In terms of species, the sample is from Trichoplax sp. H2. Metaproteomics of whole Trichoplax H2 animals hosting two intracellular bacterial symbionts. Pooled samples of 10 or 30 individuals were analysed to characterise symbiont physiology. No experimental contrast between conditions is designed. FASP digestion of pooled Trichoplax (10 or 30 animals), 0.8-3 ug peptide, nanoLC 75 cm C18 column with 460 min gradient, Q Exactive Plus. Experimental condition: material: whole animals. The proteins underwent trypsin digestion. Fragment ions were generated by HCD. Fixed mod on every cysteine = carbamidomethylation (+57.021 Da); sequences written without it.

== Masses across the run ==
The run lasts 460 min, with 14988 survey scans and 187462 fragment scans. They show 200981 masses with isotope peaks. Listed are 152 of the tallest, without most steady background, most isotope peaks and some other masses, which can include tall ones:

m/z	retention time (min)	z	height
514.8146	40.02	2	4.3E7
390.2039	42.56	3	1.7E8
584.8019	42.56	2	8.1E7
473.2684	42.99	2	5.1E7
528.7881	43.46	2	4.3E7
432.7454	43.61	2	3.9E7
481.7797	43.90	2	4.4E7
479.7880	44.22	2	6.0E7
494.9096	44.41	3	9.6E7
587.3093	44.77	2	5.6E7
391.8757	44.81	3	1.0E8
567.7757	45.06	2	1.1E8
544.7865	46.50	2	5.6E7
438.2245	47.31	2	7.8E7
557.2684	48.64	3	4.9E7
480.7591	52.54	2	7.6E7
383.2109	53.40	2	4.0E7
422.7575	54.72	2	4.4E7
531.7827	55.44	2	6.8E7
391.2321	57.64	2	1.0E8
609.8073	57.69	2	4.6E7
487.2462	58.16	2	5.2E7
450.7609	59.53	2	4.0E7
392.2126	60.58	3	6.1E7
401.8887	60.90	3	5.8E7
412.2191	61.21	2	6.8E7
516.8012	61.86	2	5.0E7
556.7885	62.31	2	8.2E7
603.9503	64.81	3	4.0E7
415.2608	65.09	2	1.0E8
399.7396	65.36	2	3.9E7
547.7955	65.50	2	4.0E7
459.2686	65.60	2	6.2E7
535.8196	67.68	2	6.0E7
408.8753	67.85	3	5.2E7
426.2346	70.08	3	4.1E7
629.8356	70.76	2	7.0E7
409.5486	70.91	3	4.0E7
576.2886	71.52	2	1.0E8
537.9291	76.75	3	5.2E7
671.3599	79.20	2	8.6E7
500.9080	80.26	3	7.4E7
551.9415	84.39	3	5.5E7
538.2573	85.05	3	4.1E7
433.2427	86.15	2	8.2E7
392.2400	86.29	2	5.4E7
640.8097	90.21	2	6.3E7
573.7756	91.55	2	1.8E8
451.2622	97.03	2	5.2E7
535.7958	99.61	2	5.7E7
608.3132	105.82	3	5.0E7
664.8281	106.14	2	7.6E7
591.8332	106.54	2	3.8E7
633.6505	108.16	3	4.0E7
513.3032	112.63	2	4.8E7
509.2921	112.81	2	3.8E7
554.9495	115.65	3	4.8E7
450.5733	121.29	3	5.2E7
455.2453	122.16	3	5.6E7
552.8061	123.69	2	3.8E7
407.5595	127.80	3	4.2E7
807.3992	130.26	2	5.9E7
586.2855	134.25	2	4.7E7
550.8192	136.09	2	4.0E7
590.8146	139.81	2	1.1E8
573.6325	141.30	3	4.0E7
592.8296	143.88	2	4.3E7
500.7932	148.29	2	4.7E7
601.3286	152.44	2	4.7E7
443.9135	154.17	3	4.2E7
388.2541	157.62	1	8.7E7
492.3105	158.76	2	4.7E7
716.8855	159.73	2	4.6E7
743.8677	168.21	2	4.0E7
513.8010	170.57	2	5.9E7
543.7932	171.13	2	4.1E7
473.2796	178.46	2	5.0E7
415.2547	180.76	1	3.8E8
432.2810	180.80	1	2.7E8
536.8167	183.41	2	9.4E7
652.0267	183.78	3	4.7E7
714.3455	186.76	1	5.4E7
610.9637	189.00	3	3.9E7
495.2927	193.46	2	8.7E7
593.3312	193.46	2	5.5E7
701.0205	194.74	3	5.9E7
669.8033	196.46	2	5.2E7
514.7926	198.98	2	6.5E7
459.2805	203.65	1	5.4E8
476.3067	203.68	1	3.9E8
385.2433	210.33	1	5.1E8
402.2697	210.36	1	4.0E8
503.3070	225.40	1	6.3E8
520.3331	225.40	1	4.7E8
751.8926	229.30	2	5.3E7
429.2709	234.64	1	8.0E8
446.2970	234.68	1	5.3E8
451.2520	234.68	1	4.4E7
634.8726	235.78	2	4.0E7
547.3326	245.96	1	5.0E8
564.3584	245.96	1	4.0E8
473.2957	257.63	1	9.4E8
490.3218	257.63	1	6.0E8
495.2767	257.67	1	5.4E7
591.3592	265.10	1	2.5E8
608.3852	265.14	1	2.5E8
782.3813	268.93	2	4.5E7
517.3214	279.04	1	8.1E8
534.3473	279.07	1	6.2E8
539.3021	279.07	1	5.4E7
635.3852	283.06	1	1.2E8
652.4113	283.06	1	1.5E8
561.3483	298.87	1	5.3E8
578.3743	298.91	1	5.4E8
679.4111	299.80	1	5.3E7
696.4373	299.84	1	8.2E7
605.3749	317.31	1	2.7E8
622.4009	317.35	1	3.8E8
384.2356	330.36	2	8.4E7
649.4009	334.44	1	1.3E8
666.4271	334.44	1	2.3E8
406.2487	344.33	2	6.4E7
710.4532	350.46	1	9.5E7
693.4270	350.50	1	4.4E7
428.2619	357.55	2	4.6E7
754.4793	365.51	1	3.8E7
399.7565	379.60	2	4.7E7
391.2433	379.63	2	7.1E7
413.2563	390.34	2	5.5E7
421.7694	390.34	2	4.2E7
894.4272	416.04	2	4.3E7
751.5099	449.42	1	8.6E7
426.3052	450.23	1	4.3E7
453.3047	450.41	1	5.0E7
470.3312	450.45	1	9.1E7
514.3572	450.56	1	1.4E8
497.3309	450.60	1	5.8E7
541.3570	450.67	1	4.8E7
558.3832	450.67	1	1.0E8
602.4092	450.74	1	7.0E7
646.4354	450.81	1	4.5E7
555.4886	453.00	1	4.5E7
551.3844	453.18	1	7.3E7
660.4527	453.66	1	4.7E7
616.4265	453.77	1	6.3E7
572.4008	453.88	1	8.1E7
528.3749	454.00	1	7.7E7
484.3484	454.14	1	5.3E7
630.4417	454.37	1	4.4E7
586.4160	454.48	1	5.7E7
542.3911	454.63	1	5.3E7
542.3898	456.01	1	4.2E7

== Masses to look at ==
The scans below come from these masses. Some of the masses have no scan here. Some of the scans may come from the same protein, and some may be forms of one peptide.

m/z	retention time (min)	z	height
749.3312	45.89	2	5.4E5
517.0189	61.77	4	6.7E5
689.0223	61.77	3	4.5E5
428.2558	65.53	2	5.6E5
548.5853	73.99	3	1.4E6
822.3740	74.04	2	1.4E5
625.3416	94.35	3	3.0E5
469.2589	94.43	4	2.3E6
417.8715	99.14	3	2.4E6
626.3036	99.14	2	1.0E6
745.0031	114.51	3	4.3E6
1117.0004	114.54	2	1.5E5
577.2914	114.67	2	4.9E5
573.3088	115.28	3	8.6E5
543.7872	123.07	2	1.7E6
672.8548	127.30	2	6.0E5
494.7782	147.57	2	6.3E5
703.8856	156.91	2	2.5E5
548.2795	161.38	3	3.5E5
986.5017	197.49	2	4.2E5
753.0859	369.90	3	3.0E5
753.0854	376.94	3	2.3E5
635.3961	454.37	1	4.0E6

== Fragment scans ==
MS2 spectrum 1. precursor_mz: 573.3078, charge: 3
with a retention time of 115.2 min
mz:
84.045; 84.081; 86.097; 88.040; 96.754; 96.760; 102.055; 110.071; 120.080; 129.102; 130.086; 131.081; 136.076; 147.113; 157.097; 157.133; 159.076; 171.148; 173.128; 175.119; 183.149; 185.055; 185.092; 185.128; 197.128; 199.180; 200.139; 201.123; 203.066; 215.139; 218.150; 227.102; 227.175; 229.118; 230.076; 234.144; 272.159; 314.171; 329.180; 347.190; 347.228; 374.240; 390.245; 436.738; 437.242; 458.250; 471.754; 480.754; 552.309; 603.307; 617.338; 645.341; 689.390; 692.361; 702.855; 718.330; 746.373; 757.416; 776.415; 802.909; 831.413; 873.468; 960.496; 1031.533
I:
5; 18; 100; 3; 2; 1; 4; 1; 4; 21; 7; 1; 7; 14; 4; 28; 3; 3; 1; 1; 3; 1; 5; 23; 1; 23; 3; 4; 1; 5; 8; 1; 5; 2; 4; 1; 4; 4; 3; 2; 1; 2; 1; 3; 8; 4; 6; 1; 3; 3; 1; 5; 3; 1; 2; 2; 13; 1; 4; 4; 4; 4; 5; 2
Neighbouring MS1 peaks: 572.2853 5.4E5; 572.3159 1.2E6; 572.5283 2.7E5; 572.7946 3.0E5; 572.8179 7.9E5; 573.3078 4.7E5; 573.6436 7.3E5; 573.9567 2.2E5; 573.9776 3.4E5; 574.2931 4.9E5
Matches:
1. LLSDADKRPFIDEAK | 0.99
Peak identities:
147.113: y1
218.150: y2
347.190: y3
552.309: y9++
645.341: y11++
702.855: y12++
746.373: y13++
802.909: y14++
227.175: b2
129.102: y1-H2O
130.086: y1-NH3
200.139: y2-H2O
201.123: y2-NH3
329.180: y3-H2O
199.180: a2
185.055: internal SD-H2O
203.066: internal SD
229.118: internal ID
84.045: Imm-E-H2O
84.081: Imm-K-NH3
86.097: Imm-L/I
88.040: Imm-D
102.055: Imm-E
120.080: Imm-F

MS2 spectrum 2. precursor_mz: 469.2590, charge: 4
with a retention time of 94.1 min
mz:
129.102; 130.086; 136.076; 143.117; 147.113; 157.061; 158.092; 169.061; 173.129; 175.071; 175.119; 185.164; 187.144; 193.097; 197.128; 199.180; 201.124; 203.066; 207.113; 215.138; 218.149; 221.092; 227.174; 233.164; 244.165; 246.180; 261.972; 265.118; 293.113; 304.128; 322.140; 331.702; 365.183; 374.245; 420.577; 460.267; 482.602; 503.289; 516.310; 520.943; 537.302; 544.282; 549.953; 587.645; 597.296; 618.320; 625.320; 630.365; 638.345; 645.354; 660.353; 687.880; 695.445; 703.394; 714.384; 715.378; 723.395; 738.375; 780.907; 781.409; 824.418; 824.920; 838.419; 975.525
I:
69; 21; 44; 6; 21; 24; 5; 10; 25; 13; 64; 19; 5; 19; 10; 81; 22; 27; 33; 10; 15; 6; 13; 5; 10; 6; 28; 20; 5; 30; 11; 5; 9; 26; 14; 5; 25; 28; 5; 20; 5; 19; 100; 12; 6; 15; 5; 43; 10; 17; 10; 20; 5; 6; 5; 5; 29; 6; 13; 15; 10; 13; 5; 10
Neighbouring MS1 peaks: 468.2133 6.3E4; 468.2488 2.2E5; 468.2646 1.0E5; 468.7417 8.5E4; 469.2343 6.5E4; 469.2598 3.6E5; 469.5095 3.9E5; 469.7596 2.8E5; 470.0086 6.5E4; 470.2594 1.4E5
Compared with scan 1, this peptide measures about 156.11 Da heavier. Shared peaks include scan 1's b2. Shifted by that mass, divided by the ion's charge: scan 1's y2 to 374.245 (y3 here), y3 to 503.289 (y4 here), y9++ to 630.365 (y10++ here), y11++ to 723.395 (y12++ here), y12++ to 780.907 (y13++ here).
Matches:
1. LLSDADKRPFIDEAKR | 0.99
Peak identities:
175.119: y1
374.245: y3
503.289: y4
618.320: y5
975.525: y8
630.365: y10++
420.577: y10+++
687.880: y11++
723.395: y12++
482.602: y12+++
780.907: y13++
520.943: y13+++
824.418: y14++
549.953: y14+++
587.645: y15+++
227.174: b2
158.092: y1-NH3
714.384: y6-NH3
597.296: b6-H2O
199.180: a2
173.129: internal LS-CO
175.071: internal SD-CO
201.124: internal LS
203.066: internal SD
781.409: y13++ 13C
824.920: y14++ 13C

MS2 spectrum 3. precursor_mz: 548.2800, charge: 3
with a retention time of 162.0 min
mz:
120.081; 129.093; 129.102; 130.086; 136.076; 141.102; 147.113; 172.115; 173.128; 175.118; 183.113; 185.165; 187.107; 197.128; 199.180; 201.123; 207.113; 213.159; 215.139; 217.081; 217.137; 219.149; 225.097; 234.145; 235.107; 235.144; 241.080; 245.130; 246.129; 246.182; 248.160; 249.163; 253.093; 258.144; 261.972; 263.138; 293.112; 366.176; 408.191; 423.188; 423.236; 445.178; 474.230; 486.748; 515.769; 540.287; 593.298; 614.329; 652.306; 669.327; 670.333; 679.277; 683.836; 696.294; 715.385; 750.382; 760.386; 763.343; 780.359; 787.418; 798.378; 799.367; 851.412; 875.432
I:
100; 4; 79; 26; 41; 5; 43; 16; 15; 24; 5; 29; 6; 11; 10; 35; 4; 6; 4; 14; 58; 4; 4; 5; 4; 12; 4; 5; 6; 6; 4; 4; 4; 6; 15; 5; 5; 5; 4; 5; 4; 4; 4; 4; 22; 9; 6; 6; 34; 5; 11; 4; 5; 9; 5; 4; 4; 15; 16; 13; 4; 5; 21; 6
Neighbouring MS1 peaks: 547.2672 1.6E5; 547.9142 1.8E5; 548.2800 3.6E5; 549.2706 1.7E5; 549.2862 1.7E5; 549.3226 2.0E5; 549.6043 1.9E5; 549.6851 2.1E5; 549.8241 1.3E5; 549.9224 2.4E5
Matches:
1. VIKDFM(ox)IQGGDFTR | 0.80
Peak identities:
175.118: y1
423.236: y3
652.306: y6
780.359: y7
213.159: b2
750.382: b6
763.343: y7-NH3
875.432: y8-H2O
515.769: b9-H2O++
185.165: a2
408.191: internal FM(ox)I
120.081: Imm-F

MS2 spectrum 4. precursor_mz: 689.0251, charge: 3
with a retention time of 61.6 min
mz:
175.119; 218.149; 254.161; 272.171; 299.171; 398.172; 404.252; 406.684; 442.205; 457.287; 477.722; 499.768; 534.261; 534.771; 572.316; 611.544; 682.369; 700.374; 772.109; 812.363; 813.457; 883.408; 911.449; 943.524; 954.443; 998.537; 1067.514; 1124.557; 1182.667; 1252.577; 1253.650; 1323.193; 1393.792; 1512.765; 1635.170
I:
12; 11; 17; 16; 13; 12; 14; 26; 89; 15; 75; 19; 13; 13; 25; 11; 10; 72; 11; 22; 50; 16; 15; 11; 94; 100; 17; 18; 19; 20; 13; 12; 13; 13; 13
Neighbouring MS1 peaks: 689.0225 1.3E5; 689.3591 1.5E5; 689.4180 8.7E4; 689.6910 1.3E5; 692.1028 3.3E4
Matches:
1. RPSQDNNAALGQIQDGRPK | 0.99
Peak identities:
457.287: y4
572.316: y5
700.374: y6
813.457: y7
998.537: y9
499.768: y9++
1182.667: y11
254.161: b2
812.363: b7
406.684: b7++
883.408: b8
442.205: b8++
954.443: b9
477.722: b9++
1067.514: b10
534.261: b10++
1124.557: b11
911.449: b17++
682.369: y6-H2O
398.172: b7-NH3++
299.171: internal LGQ

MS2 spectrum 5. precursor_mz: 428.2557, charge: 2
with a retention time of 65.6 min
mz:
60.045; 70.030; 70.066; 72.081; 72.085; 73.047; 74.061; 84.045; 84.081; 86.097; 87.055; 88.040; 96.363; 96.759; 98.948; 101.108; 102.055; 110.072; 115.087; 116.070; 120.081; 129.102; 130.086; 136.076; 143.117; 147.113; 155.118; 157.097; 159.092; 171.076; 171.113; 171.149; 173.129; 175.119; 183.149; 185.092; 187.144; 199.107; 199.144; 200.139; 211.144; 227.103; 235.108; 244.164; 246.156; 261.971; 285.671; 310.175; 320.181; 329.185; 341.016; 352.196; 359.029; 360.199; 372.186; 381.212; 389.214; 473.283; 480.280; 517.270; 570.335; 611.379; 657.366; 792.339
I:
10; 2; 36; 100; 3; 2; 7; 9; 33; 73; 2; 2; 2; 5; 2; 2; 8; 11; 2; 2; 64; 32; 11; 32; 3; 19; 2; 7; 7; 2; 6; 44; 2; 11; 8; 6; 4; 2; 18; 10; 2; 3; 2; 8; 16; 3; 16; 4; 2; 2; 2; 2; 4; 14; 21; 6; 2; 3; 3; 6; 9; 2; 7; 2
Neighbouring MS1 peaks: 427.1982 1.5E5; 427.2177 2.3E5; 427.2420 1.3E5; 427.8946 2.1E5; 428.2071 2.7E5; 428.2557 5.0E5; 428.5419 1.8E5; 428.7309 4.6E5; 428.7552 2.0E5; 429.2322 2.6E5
Matches:
1. VVSPIANR | 0.95
Peak identities:
175.119: y1
360.199: y3
473.283: y4
570.335: y5
285.671: y5++
657.366: y6
329.185: y6++
199.144: b2
320.181: y6-H2O++
171.149: a2
157.097: internal SP-CO
183.149: internal PI-CO
185.092: internal SP
211.144: internal PI
60.045: Imm-S
70.066: Imm-P
72.081: Imm-V
86.097: Imm-L/I
87.055: Imm-N

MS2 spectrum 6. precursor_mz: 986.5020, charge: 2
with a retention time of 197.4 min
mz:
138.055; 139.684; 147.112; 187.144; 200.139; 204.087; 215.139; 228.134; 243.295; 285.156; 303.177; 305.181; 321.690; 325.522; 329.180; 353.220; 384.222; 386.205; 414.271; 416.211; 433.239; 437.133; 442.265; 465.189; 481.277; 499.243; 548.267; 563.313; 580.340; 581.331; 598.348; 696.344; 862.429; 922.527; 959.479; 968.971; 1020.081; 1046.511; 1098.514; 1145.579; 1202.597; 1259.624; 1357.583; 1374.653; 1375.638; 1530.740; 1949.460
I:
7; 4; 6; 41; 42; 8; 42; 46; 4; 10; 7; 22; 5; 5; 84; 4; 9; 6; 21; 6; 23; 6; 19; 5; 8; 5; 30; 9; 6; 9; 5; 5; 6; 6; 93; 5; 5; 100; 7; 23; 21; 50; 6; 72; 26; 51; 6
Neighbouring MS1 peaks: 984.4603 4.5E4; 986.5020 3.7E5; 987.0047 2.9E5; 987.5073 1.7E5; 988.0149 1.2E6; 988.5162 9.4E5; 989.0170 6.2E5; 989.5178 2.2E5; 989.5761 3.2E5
Matches:
1. TLNIGVDGGVSPSNIDQSAK | 0.99
Peak identities:
147.112: y1
305.181: y3
433.239: y4
548.267: y5
862.429: y8
959.479: y9
1046.511: y10
1145.579: y11
1202.597: y12
1259.624: y13
1374.653: y14
1530.740: y16
215.139: b2
329.180: b3
442.265: b4
598.348: b6
200.139: y2-H2O
416.211: y4-NH3
481.277: b5-H2O
580.340: b6-H2O
581.331: b6-NH3
187.144: a2
414.271: a4
228.134: internal LN
285.156: internal NIG
384.222: internal NIGV

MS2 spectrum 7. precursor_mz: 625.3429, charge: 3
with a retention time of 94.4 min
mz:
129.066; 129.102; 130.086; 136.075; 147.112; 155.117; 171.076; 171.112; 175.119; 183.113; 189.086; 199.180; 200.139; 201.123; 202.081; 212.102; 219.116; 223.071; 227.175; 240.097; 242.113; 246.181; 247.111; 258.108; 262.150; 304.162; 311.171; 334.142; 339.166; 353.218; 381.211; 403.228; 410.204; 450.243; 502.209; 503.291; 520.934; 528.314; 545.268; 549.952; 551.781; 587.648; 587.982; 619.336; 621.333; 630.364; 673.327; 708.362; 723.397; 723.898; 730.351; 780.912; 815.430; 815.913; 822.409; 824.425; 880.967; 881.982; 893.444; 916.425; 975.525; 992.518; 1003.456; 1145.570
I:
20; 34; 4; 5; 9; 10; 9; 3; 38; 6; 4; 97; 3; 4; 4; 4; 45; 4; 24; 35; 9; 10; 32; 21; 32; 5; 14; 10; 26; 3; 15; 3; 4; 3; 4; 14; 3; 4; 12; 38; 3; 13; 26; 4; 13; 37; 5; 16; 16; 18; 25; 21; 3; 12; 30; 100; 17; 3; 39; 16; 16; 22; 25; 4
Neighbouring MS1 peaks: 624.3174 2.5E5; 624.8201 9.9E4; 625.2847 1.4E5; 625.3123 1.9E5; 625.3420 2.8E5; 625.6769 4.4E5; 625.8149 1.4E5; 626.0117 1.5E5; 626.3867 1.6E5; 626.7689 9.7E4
The same neutral mass as scan 2, at another charge and at about the same time. Recurring here: that scan's y4, y8, y10++, y12++, y13++, y14++, y14+++ and y15+++.
Matches:
1. LLSDADKRPFIDEAKR | 0.99
Peak identities:
175.119: y1
503.291: y4
975.525: y8
630.364: y10++
723.397: y12++
780.912: y13++
824.425: y14++
549.952: y14+++
880.967: y15++
587.648: y15+++
227.175: b2
815.913: y14-NH3++
199.180: a2
619.336: precursor-H2O+++
587.982: y15+++ 13C
723.898: y12++ 13C
Further peaks fit a co-eluting peptide: EQVANSAFVER, charge 2, m/z 625.31; its peaks: b2 258.108, y2 304.162, y3 403.228, y5 621.333, y6 708.362, y7 822.409, y8 893.444, y9 992.518

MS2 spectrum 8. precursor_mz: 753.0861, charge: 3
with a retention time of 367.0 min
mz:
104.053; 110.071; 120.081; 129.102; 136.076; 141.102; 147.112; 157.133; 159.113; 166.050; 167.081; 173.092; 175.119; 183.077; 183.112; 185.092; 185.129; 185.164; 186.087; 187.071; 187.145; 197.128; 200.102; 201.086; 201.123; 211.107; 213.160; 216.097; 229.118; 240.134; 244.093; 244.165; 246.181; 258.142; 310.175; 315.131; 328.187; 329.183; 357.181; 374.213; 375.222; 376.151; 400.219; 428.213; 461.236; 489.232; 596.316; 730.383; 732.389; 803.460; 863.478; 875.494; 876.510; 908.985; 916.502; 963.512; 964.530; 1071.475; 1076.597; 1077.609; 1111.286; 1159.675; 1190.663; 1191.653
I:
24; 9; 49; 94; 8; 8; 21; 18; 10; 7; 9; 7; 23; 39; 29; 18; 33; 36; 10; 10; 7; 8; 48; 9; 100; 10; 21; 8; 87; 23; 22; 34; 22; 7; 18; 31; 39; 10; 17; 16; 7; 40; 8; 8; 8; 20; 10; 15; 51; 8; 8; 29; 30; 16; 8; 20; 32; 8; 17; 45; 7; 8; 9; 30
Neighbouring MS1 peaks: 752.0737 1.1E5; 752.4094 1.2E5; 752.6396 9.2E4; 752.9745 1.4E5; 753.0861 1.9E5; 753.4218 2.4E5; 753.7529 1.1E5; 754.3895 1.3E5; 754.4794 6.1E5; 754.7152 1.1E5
Matches:
1. EVVIANSGSIQLDKPFIAEKV | 0.90
Peak identities:
246.181: y2
375.222: y3
803.460: y7
1159.675: y10
908.985: y17++
229.118: b2
328.187: b3
211.107: b2-H2O
310.175: b3-H2O
201.123: a2
240.134: internal GSI-H2O
258.142: internal GSI
329.183: internal SIQ
461.236: internal FIAE
120.081: Imm-F

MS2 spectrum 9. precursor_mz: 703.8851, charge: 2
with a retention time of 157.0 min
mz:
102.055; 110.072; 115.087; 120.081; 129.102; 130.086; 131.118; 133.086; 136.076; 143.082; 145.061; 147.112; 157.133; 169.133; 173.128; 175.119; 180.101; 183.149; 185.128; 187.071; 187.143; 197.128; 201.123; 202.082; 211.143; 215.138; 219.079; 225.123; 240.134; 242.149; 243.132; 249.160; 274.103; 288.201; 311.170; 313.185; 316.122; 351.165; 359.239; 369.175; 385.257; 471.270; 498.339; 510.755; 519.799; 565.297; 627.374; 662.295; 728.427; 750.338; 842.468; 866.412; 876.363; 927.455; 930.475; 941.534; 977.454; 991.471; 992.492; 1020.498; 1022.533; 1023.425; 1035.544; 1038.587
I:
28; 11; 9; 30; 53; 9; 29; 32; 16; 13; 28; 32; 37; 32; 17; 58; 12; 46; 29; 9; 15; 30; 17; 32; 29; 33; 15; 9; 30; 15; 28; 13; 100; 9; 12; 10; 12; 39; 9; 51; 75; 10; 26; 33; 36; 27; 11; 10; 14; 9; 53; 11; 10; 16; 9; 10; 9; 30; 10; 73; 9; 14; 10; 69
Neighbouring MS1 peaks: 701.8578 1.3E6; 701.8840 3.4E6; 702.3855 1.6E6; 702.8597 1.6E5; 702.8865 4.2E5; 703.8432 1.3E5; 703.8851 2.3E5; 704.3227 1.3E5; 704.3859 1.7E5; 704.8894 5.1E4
Matches:
1. (pyro)-QKEPVNTEIPLR | 0.99
Peak identities:
175.119: y1
288.201: y2
385.257: y3
498.339: y4
627.374: y5
728.427: y6
842.468: y7
941.534: y8
471.270: y8++
1038.587: y9
519.799: y9++
240.134: b2
369.175: b3
565.297: b5
351.165: b3-H2O
311.170: internal PVN
102.055: Imm-E

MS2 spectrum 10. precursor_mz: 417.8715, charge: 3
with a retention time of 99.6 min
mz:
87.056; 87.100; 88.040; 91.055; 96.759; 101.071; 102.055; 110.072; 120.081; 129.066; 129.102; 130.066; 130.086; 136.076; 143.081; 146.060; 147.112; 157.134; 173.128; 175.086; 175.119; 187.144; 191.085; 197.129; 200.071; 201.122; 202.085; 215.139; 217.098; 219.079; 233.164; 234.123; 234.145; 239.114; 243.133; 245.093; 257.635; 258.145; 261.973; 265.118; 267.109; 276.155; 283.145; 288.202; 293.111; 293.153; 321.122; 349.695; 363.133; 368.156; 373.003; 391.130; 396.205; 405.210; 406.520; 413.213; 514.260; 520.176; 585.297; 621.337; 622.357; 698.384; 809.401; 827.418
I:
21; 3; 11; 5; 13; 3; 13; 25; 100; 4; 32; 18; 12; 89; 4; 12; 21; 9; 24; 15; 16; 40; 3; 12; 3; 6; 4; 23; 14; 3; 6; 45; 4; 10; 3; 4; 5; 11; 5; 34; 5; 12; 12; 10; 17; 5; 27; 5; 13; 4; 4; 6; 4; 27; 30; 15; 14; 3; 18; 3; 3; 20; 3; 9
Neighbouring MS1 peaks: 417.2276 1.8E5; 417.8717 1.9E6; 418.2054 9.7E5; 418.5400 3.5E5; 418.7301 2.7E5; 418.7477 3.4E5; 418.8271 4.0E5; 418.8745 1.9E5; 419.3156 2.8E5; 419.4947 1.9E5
Matches:
1. NFYELATHEK | 0.99
Peak identities:
147.112: y1
276.155: y2
413.213: y3
514.260: y4
257.635: y4++
585.297: y5
293.153: y5++
698.384: y6
349.695: y6++
827.418: y7
129.102: y1-H2O
130.086: y1-NH3
258.145: y2-H2O
130.066: y2-NH3++
405.210: y7-H2O++
245.093: b2-NH3
87.056: a1
234.123: a2
215.139: internal EL-CO
239.114: internal TH
243.133: internal EL
265.118: internal YE-CO
267.109: internal HE
293.111: internal YE
368.156: internal THE
102.055: Imm-E
110.072: Imm-H
120.081: Imm-F
136.076: Imm-Y

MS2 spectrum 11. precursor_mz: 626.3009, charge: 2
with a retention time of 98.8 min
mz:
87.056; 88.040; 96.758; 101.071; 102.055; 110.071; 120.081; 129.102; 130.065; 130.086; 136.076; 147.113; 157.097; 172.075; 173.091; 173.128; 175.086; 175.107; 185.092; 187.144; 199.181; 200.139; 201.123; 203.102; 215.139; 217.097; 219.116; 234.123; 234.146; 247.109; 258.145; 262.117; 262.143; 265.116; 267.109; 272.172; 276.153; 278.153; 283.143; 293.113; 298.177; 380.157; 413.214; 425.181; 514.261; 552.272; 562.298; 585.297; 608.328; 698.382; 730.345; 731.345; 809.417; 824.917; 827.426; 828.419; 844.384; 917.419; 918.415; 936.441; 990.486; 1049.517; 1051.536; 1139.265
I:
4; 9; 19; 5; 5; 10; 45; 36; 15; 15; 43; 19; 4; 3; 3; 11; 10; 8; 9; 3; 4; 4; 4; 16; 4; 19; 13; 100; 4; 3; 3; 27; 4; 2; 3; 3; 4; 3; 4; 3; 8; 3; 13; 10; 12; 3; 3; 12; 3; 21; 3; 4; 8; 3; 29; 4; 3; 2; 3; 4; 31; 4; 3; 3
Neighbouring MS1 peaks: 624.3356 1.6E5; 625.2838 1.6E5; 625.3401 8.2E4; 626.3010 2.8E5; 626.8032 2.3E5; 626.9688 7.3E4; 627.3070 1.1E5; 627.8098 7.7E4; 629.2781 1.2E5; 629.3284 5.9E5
Same neutral mass as scan 10, in a different charge state. The peaks in common include scan 10's y1, y2, y3, y4, y5, y6 and y7.
Matches:
1. NFYELATHEK | 0.99
Peak identities:
147.113: y1
276.153: y2
413.214: y3
514.261: y4
585.297: y5
698.382: y6
827.426: y7
990.486: y8
262.117: b2
425.181: b3
129.102: y1-H2O
130.086: y1-NH3
258.145: y2-H2O
809.417: y7-H2O
87.056: a1
234.123: a2
173.091: internal AT
265.116: internal YE-CO
267.109: internal HE
293.113: internal YE
102.055: Imm-E
110.071: Imm-H
120.081: Imm-F
136.076: Imm-Y

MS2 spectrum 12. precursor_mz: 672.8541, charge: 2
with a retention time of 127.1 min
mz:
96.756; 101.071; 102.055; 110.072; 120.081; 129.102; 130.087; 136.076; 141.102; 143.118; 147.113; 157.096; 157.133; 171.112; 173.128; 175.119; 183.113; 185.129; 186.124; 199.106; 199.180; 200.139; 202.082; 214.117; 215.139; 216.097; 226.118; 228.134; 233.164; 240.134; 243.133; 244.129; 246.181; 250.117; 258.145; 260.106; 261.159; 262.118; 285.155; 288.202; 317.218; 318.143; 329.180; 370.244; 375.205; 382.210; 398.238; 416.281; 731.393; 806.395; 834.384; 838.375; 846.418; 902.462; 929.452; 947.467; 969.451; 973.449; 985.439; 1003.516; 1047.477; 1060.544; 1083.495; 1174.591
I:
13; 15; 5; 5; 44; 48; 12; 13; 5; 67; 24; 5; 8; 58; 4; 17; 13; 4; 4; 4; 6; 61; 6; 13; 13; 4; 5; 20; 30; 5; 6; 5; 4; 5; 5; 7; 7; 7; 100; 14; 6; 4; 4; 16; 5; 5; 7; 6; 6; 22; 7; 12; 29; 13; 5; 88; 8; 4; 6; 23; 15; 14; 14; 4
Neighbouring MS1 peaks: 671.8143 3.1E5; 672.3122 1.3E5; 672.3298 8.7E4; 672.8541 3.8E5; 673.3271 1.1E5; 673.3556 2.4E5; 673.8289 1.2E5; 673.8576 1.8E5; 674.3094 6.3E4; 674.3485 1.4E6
Matches:
1. GVQILSNEEVEK | 0.85
Peak identities:
147.113: y1
834.384: y7
947.467: y8
1060.544: y9
157.096: b2
285.155: b3
398.238: b4
130.087: y1-NH3
258.145: y2-H2O
929.452: y8-H2O
129.102: a2
370.244: a4
101.071: Imm-Q
102.055: Imm-E

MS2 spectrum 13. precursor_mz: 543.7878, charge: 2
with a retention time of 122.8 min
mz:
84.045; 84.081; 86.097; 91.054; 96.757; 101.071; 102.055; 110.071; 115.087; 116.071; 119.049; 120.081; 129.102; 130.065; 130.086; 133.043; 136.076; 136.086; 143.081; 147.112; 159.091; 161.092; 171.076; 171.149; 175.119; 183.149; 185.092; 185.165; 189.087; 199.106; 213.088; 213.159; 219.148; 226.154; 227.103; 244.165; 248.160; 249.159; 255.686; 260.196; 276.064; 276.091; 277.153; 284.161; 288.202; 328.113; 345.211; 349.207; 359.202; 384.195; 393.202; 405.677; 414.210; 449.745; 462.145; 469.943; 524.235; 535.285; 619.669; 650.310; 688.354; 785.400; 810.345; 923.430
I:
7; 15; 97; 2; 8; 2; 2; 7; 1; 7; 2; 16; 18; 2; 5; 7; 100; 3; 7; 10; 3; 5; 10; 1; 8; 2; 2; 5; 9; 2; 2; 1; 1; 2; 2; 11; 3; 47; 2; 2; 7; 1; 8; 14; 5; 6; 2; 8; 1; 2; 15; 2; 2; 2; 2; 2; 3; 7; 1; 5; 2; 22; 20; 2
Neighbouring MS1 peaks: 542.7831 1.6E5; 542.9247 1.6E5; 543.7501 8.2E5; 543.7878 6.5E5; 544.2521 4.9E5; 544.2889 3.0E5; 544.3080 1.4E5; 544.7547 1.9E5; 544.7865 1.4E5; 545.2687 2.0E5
Matches:
1. STLPDDITPK | 0.99
Peak identities:
147.112: y1
244.165: y2
345.211: y3
688.354: y6
785.400: y7
393.202: y7++
449.745: y8++
189.087: b2
129.102: y1-H2O
130.086: y1-NH3
226.154: y2-H2O
384.195: y7-H2O++
171.076: b2-H2O
284.161: b3-H2O
161.092: a2
328.113: internal PDD
84.081: Imm-K-NH3
86.097: Imm-L/I
Further peaks fit a co-eluting peptide: YLCDWTTK, charge 2, m/z 543.75; its peaks: y2 248.160, b2 277.153, y3 349.207, y4 535.285, y5 650.310, y6 810.345, y7 923.430

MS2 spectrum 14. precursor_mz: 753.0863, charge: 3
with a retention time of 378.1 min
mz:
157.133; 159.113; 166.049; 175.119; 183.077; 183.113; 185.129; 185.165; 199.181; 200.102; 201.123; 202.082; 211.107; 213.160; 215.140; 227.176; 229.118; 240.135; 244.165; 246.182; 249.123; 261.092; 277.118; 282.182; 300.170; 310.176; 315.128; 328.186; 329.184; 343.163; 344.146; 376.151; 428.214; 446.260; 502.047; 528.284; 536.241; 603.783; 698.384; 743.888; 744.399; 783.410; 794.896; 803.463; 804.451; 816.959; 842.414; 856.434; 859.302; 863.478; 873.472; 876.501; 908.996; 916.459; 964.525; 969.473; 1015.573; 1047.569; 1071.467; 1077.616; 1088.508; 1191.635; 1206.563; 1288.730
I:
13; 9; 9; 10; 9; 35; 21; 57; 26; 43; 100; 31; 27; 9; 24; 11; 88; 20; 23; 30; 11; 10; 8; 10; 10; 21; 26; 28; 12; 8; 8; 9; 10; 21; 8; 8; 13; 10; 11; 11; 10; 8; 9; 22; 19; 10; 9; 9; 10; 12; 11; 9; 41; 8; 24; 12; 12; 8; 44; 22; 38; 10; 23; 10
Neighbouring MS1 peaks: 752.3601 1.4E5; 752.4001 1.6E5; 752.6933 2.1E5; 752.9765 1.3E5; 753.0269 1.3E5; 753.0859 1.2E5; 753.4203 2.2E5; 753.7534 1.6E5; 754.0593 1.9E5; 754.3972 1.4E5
The same precursor as scan 8, but 11 min later. The peaks in common include scan 8's b2, b3, y2, y7 and y17++.
Matches:
1. EVVIANSGSIQLDKPFIAEKV | 0.90
Peak identities:
246.182: y2
446.260: y4
803.463: y7
873.472: y16++
908.996: y17++
229.118: b2
328.186: b3
211.107: b2-H2O
310.176: b3-H2O
201.123: a2
329.184: internal SIQ

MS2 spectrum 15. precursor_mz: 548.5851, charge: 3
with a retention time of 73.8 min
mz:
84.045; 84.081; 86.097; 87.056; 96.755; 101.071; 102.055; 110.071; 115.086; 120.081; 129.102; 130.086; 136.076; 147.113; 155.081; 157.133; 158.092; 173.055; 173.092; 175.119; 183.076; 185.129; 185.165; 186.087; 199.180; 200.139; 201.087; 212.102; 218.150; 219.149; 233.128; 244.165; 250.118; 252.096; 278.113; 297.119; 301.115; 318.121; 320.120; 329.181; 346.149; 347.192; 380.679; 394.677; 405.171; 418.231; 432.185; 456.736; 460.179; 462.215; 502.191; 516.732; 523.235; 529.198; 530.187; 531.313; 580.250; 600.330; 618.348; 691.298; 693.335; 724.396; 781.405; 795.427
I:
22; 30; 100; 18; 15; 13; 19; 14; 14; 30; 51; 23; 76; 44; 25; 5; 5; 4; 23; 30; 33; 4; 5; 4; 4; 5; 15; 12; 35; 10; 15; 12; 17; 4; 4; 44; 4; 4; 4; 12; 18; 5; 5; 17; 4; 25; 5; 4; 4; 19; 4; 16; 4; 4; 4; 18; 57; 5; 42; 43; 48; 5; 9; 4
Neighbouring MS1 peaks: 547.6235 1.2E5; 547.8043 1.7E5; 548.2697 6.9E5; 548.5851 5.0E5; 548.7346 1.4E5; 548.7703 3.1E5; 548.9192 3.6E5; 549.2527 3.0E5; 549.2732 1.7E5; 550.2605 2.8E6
Matches:
1. YCRPNPYLGSTCR | 0.99
Peak identities:
175.119: y1
523.235: y4
580.250: y5
693.335: y6
691.298: b5
346.149: b5++
394.677: b6++
158.092: y1-NH3
318.121: y2-NH3
86.097: Imm-L/I
87.056: Imm-N
136.076: Imm-Y
Further peaks fit a co-eluting peptide: EANYSLAEAK, charge 2, m/z 548.27; its peaks: y1 147.113, b2 201.087, y2 218.150, y3 347.192, y4 418.231, y5 531.313, y6 618.348, y7 781.405

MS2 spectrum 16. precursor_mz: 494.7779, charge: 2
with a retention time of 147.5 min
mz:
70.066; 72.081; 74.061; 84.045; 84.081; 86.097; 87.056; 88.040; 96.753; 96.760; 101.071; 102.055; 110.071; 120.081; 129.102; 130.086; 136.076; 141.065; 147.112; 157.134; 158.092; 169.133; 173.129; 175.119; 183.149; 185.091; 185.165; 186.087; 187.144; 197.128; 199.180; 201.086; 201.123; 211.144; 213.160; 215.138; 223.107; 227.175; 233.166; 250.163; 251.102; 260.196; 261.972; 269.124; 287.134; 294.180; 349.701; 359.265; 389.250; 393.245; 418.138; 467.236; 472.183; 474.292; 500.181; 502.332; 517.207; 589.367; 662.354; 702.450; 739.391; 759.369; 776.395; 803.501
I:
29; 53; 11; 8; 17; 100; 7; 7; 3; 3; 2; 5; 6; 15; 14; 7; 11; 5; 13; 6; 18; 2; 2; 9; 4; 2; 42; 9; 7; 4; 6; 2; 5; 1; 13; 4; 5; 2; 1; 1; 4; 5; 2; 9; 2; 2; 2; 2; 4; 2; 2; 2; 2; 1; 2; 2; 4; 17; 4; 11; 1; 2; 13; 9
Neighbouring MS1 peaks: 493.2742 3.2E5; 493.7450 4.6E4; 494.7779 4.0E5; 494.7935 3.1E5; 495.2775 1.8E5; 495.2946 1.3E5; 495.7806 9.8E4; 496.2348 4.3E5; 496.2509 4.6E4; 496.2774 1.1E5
Matches:
1. VLNGMDVIK | 0.99
Peak identities:
147.112: y1
260.196: y2
359.265: y3
474.292: y4
662.354: y6
776.395: y7
213.160: b2
129.102: y1-H2O
130.086: y1-NH3
759.369: y7-NH3
185.165: a2
418.138: internal NGMD
72.081: Imm-V
84.081: Imm-K-NH3
86.097: Imm-L/I
87.056: Imm-N
88.040: Imm-D
Further peaks fit a co-eluting peptide: NATISLLTR, charge 2, m/z 494.79; its peaks: y1 175.119, b2 186.087, b3 287.134, y3 389.250, y4 502.332, y5 589.367, y6 702.450, y7 803.501

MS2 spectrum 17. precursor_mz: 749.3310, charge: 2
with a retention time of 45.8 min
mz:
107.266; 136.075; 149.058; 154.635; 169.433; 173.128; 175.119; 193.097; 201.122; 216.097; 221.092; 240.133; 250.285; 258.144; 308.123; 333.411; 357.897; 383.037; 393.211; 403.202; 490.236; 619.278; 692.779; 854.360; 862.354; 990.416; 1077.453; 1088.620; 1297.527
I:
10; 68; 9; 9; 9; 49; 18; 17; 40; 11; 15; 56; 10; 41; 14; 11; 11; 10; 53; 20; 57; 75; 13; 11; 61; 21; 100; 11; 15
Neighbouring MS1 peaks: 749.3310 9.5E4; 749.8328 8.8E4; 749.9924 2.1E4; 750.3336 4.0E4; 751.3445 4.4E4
Matches:
1. LSGYSQNEESGGNR | 0.99
Peak identities:
175.119: y1
403.202: y4
490.236: y5
619.278: y6
862.354: y8
990.416: y9
1077.453: y10
1297.527: y12
692.779: y13++
201.122: b2
258.144: b3
240.133: b3-H2O
173.128: a2
193.097: internal GY-CO
216.097: internal SQ
221.092: internal GY
308.123: internal SGY
136.075: Imm-Y

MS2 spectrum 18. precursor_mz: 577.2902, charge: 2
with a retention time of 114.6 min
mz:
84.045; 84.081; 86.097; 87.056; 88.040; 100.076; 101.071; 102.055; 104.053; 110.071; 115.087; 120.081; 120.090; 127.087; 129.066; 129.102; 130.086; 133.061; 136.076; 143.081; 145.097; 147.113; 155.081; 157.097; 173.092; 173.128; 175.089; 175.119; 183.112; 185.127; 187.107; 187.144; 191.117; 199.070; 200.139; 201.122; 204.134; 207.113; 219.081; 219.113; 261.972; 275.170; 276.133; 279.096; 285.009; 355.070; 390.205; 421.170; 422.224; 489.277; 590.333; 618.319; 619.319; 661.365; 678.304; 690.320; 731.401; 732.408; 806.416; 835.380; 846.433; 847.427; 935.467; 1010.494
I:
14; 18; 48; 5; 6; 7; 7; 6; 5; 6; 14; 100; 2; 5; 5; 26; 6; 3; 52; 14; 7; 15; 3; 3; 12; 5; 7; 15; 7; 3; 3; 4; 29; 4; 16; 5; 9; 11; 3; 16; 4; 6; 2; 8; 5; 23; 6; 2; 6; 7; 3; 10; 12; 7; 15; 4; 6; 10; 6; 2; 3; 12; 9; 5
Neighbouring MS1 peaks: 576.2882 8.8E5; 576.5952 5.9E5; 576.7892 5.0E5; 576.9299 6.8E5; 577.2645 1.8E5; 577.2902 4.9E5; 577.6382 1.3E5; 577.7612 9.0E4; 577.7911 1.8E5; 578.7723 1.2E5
Matches:
1. FAEDLGVSSTK | 0.90
Peak identities:
147.113: y1
422.224: y4
935.467: y9
219.113: b2
129.102: y1-H2O
130.086: y1-NH3
191.117: a2
84.045: Imm-E-H2O
84.081: Imm-K-NH3
86.097: Imm-L/I
88.040: Imm-D
102.055: Imm-E
120.081: Imm-F
Further peaks fit a co-eluting peptide: AAYDIEVNTR, charge 2, m/z 576.29; its peaks: b2 143.081, y1 175.119, b4 421.170, y4 489.277, y5 618.319, y6 731.401, y7 846.433

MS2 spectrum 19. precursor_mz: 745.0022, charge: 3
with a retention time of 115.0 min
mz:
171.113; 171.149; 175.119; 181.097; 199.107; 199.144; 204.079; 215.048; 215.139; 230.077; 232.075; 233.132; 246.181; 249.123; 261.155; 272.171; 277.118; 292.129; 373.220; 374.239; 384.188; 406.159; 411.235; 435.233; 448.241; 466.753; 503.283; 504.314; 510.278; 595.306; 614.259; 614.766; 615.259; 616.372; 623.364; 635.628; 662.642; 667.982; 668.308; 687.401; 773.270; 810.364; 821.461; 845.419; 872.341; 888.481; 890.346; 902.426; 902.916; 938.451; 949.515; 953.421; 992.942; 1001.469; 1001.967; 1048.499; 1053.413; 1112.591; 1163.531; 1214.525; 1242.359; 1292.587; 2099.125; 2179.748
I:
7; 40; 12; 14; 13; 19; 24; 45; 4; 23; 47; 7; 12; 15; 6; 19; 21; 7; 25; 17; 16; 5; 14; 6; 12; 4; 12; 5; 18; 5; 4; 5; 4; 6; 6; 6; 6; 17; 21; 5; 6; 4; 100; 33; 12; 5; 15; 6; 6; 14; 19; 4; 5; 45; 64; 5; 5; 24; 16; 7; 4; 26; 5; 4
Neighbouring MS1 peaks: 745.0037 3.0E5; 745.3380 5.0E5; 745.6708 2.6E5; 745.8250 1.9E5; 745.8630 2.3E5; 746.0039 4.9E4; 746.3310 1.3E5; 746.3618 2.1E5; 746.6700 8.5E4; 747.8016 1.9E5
Matches:
1. ACPTGQCCSVYQPTLHTPR | 0.99
Peak identities:
175.119: y1
272.171: y2
373.220: y3
510.278: y4
623.364: y5
821.461: y7
411.235: y7++
949.515: y8
1112.591: y9
902.426: y15++
635.628: y16+++
1001.469: y17++
667.982: y17+++
232.075: b2
615.259: b6
466.753: y8-NH3++
992.942: y17-NH3++
204.079: a2
384.188: internal PTGQ
1001.967: y17++ 13C

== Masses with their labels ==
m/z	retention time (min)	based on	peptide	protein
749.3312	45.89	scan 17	LSGYSQNEESGGNR	SASH1/NUB1 homeodomain-like domain-containing protein (B3S9K9)
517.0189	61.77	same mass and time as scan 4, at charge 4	RPSQDNNAALGQIQDGRPK	SASH1/NUB1 homeodomain-like domain-containing protein (B3S9K9)
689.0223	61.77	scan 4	RPSQDNNAALGQIQDGRPK	SASH1/NUB1 homeodomain-like domain-containing protein (B3S9K9)
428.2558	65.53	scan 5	VVSPIANR	SASH1/NUB1 homeodomain-like domain-containing protein (B3S9K9)
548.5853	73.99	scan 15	YCRPNPYLGSTCR	Prokineticin domain-containing protein (B3S063)
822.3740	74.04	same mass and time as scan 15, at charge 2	YCRPNPYLGSTCR	Prokineticin domain-containing protein (B3S063)
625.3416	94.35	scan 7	LLSDADKRPFIDEAKR	HMG box domain-containing protein (B3RUC4)
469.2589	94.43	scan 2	LLSDADKRPFIDEAKR	HMG box domain-containing protein (B3RUC4)
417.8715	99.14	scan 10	NFYELATHEK	Peptidyl-prolyl cis-trans isomerase (B3RS45)
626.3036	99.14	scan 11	NFYELATHEK	Peptidyl-prolyl cis-trans isomerase (B3RS45)
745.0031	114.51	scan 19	ACPTGQCCSVYQPTLHTPR	Prokineticin domain-containing protein (B3S063)
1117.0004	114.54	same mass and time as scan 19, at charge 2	ACPTGQCCSVYQPTLHTPR	Prokineticin domain-containing protein (B3S063)
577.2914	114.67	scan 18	FAEDLGVSSTK	SASH1/NUB1 homeodomain-like domain-containing protein (B3S9K9)
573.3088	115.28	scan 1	LLSDADKRPFIDEAK	HMG box domain-containing protein (B3RUC4)
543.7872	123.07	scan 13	STLPDDITPK	CARD domain-containing protein (B3SE17)
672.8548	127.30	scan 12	GVQILSNEEVEK	CARD domain-containing protein (B3SE17)
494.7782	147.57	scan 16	VLNGMDVIK	Peptidyl-prolyl cis-trans isomerase (B3RS45)
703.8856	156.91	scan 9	(pyro)-QKEPVNTEIPLR	CARD domain-containing protein (B3SE17)
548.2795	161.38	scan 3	VIKDFM(ox)IQGGDFTR (uncertain)	Peptidyl-prolyl cis-trans isomerase (B3RS45), if the peptide is right
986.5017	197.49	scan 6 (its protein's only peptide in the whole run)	TLNIGVDGGVSPSNIDQSAK	Ribulose-phosphate 3-epimerase (B3RPM5) (rests on one peptide)
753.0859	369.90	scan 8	EVVIANSGSIQLDKPFIAEKV	Peptidyl-prolyl cis-trans isomerase (B3RS45)
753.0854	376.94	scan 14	EVVIANSGSIQLDKPFIAEKV	Peptidyl-prolyl cis-trans isomerase (B3RS45)
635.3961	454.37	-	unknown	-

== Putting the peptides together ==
- Scans 1, 2 and 7: 2 peptides of HMG box domain-containing protein (TRIADDRAFT_24518, B3RUC4, Trichoplax adhaerens). These scans cover residues 64-79 of its 104 residues.
- Scans 4, 5, 17 and 18: 4 peptides of SASH1/NUB1 homeodomain-like domain-containing protein (TRIADDRAFT_60944, B3S9K9, Trichoplax adhaerens). These scans cover residues 57-64, 99-117, 266-279 and 392-402 of its 452 residues.
- Scans 8, 10, 11, 14 and 16: 3 peptides of Peptidyl-prolyl cis-trans isomerase (TRIADDRAFT_54469, B3RS45, Trichoplax adhaerens). These scans cover residues 42-51, 139-147 and 163-183 of its 183 residues. Scan 3 may belong here too.
- Scans 9, 12 and 13: 3 peptides of CARD domain-containing protein (TRIADDRAFT_62524, B3SE17, Trichoplax adhaerens). These scans cover residues 33-44 and 122-143 of its 516 residues.
- Scans 15 and 19: 2 peptides of Prokineticin domain-containing protein (TRIADDRAFT_64037, B3S063, Trichoplax adhaerens). These scans cover residues 60-78 and 81-93 of its 197 residues.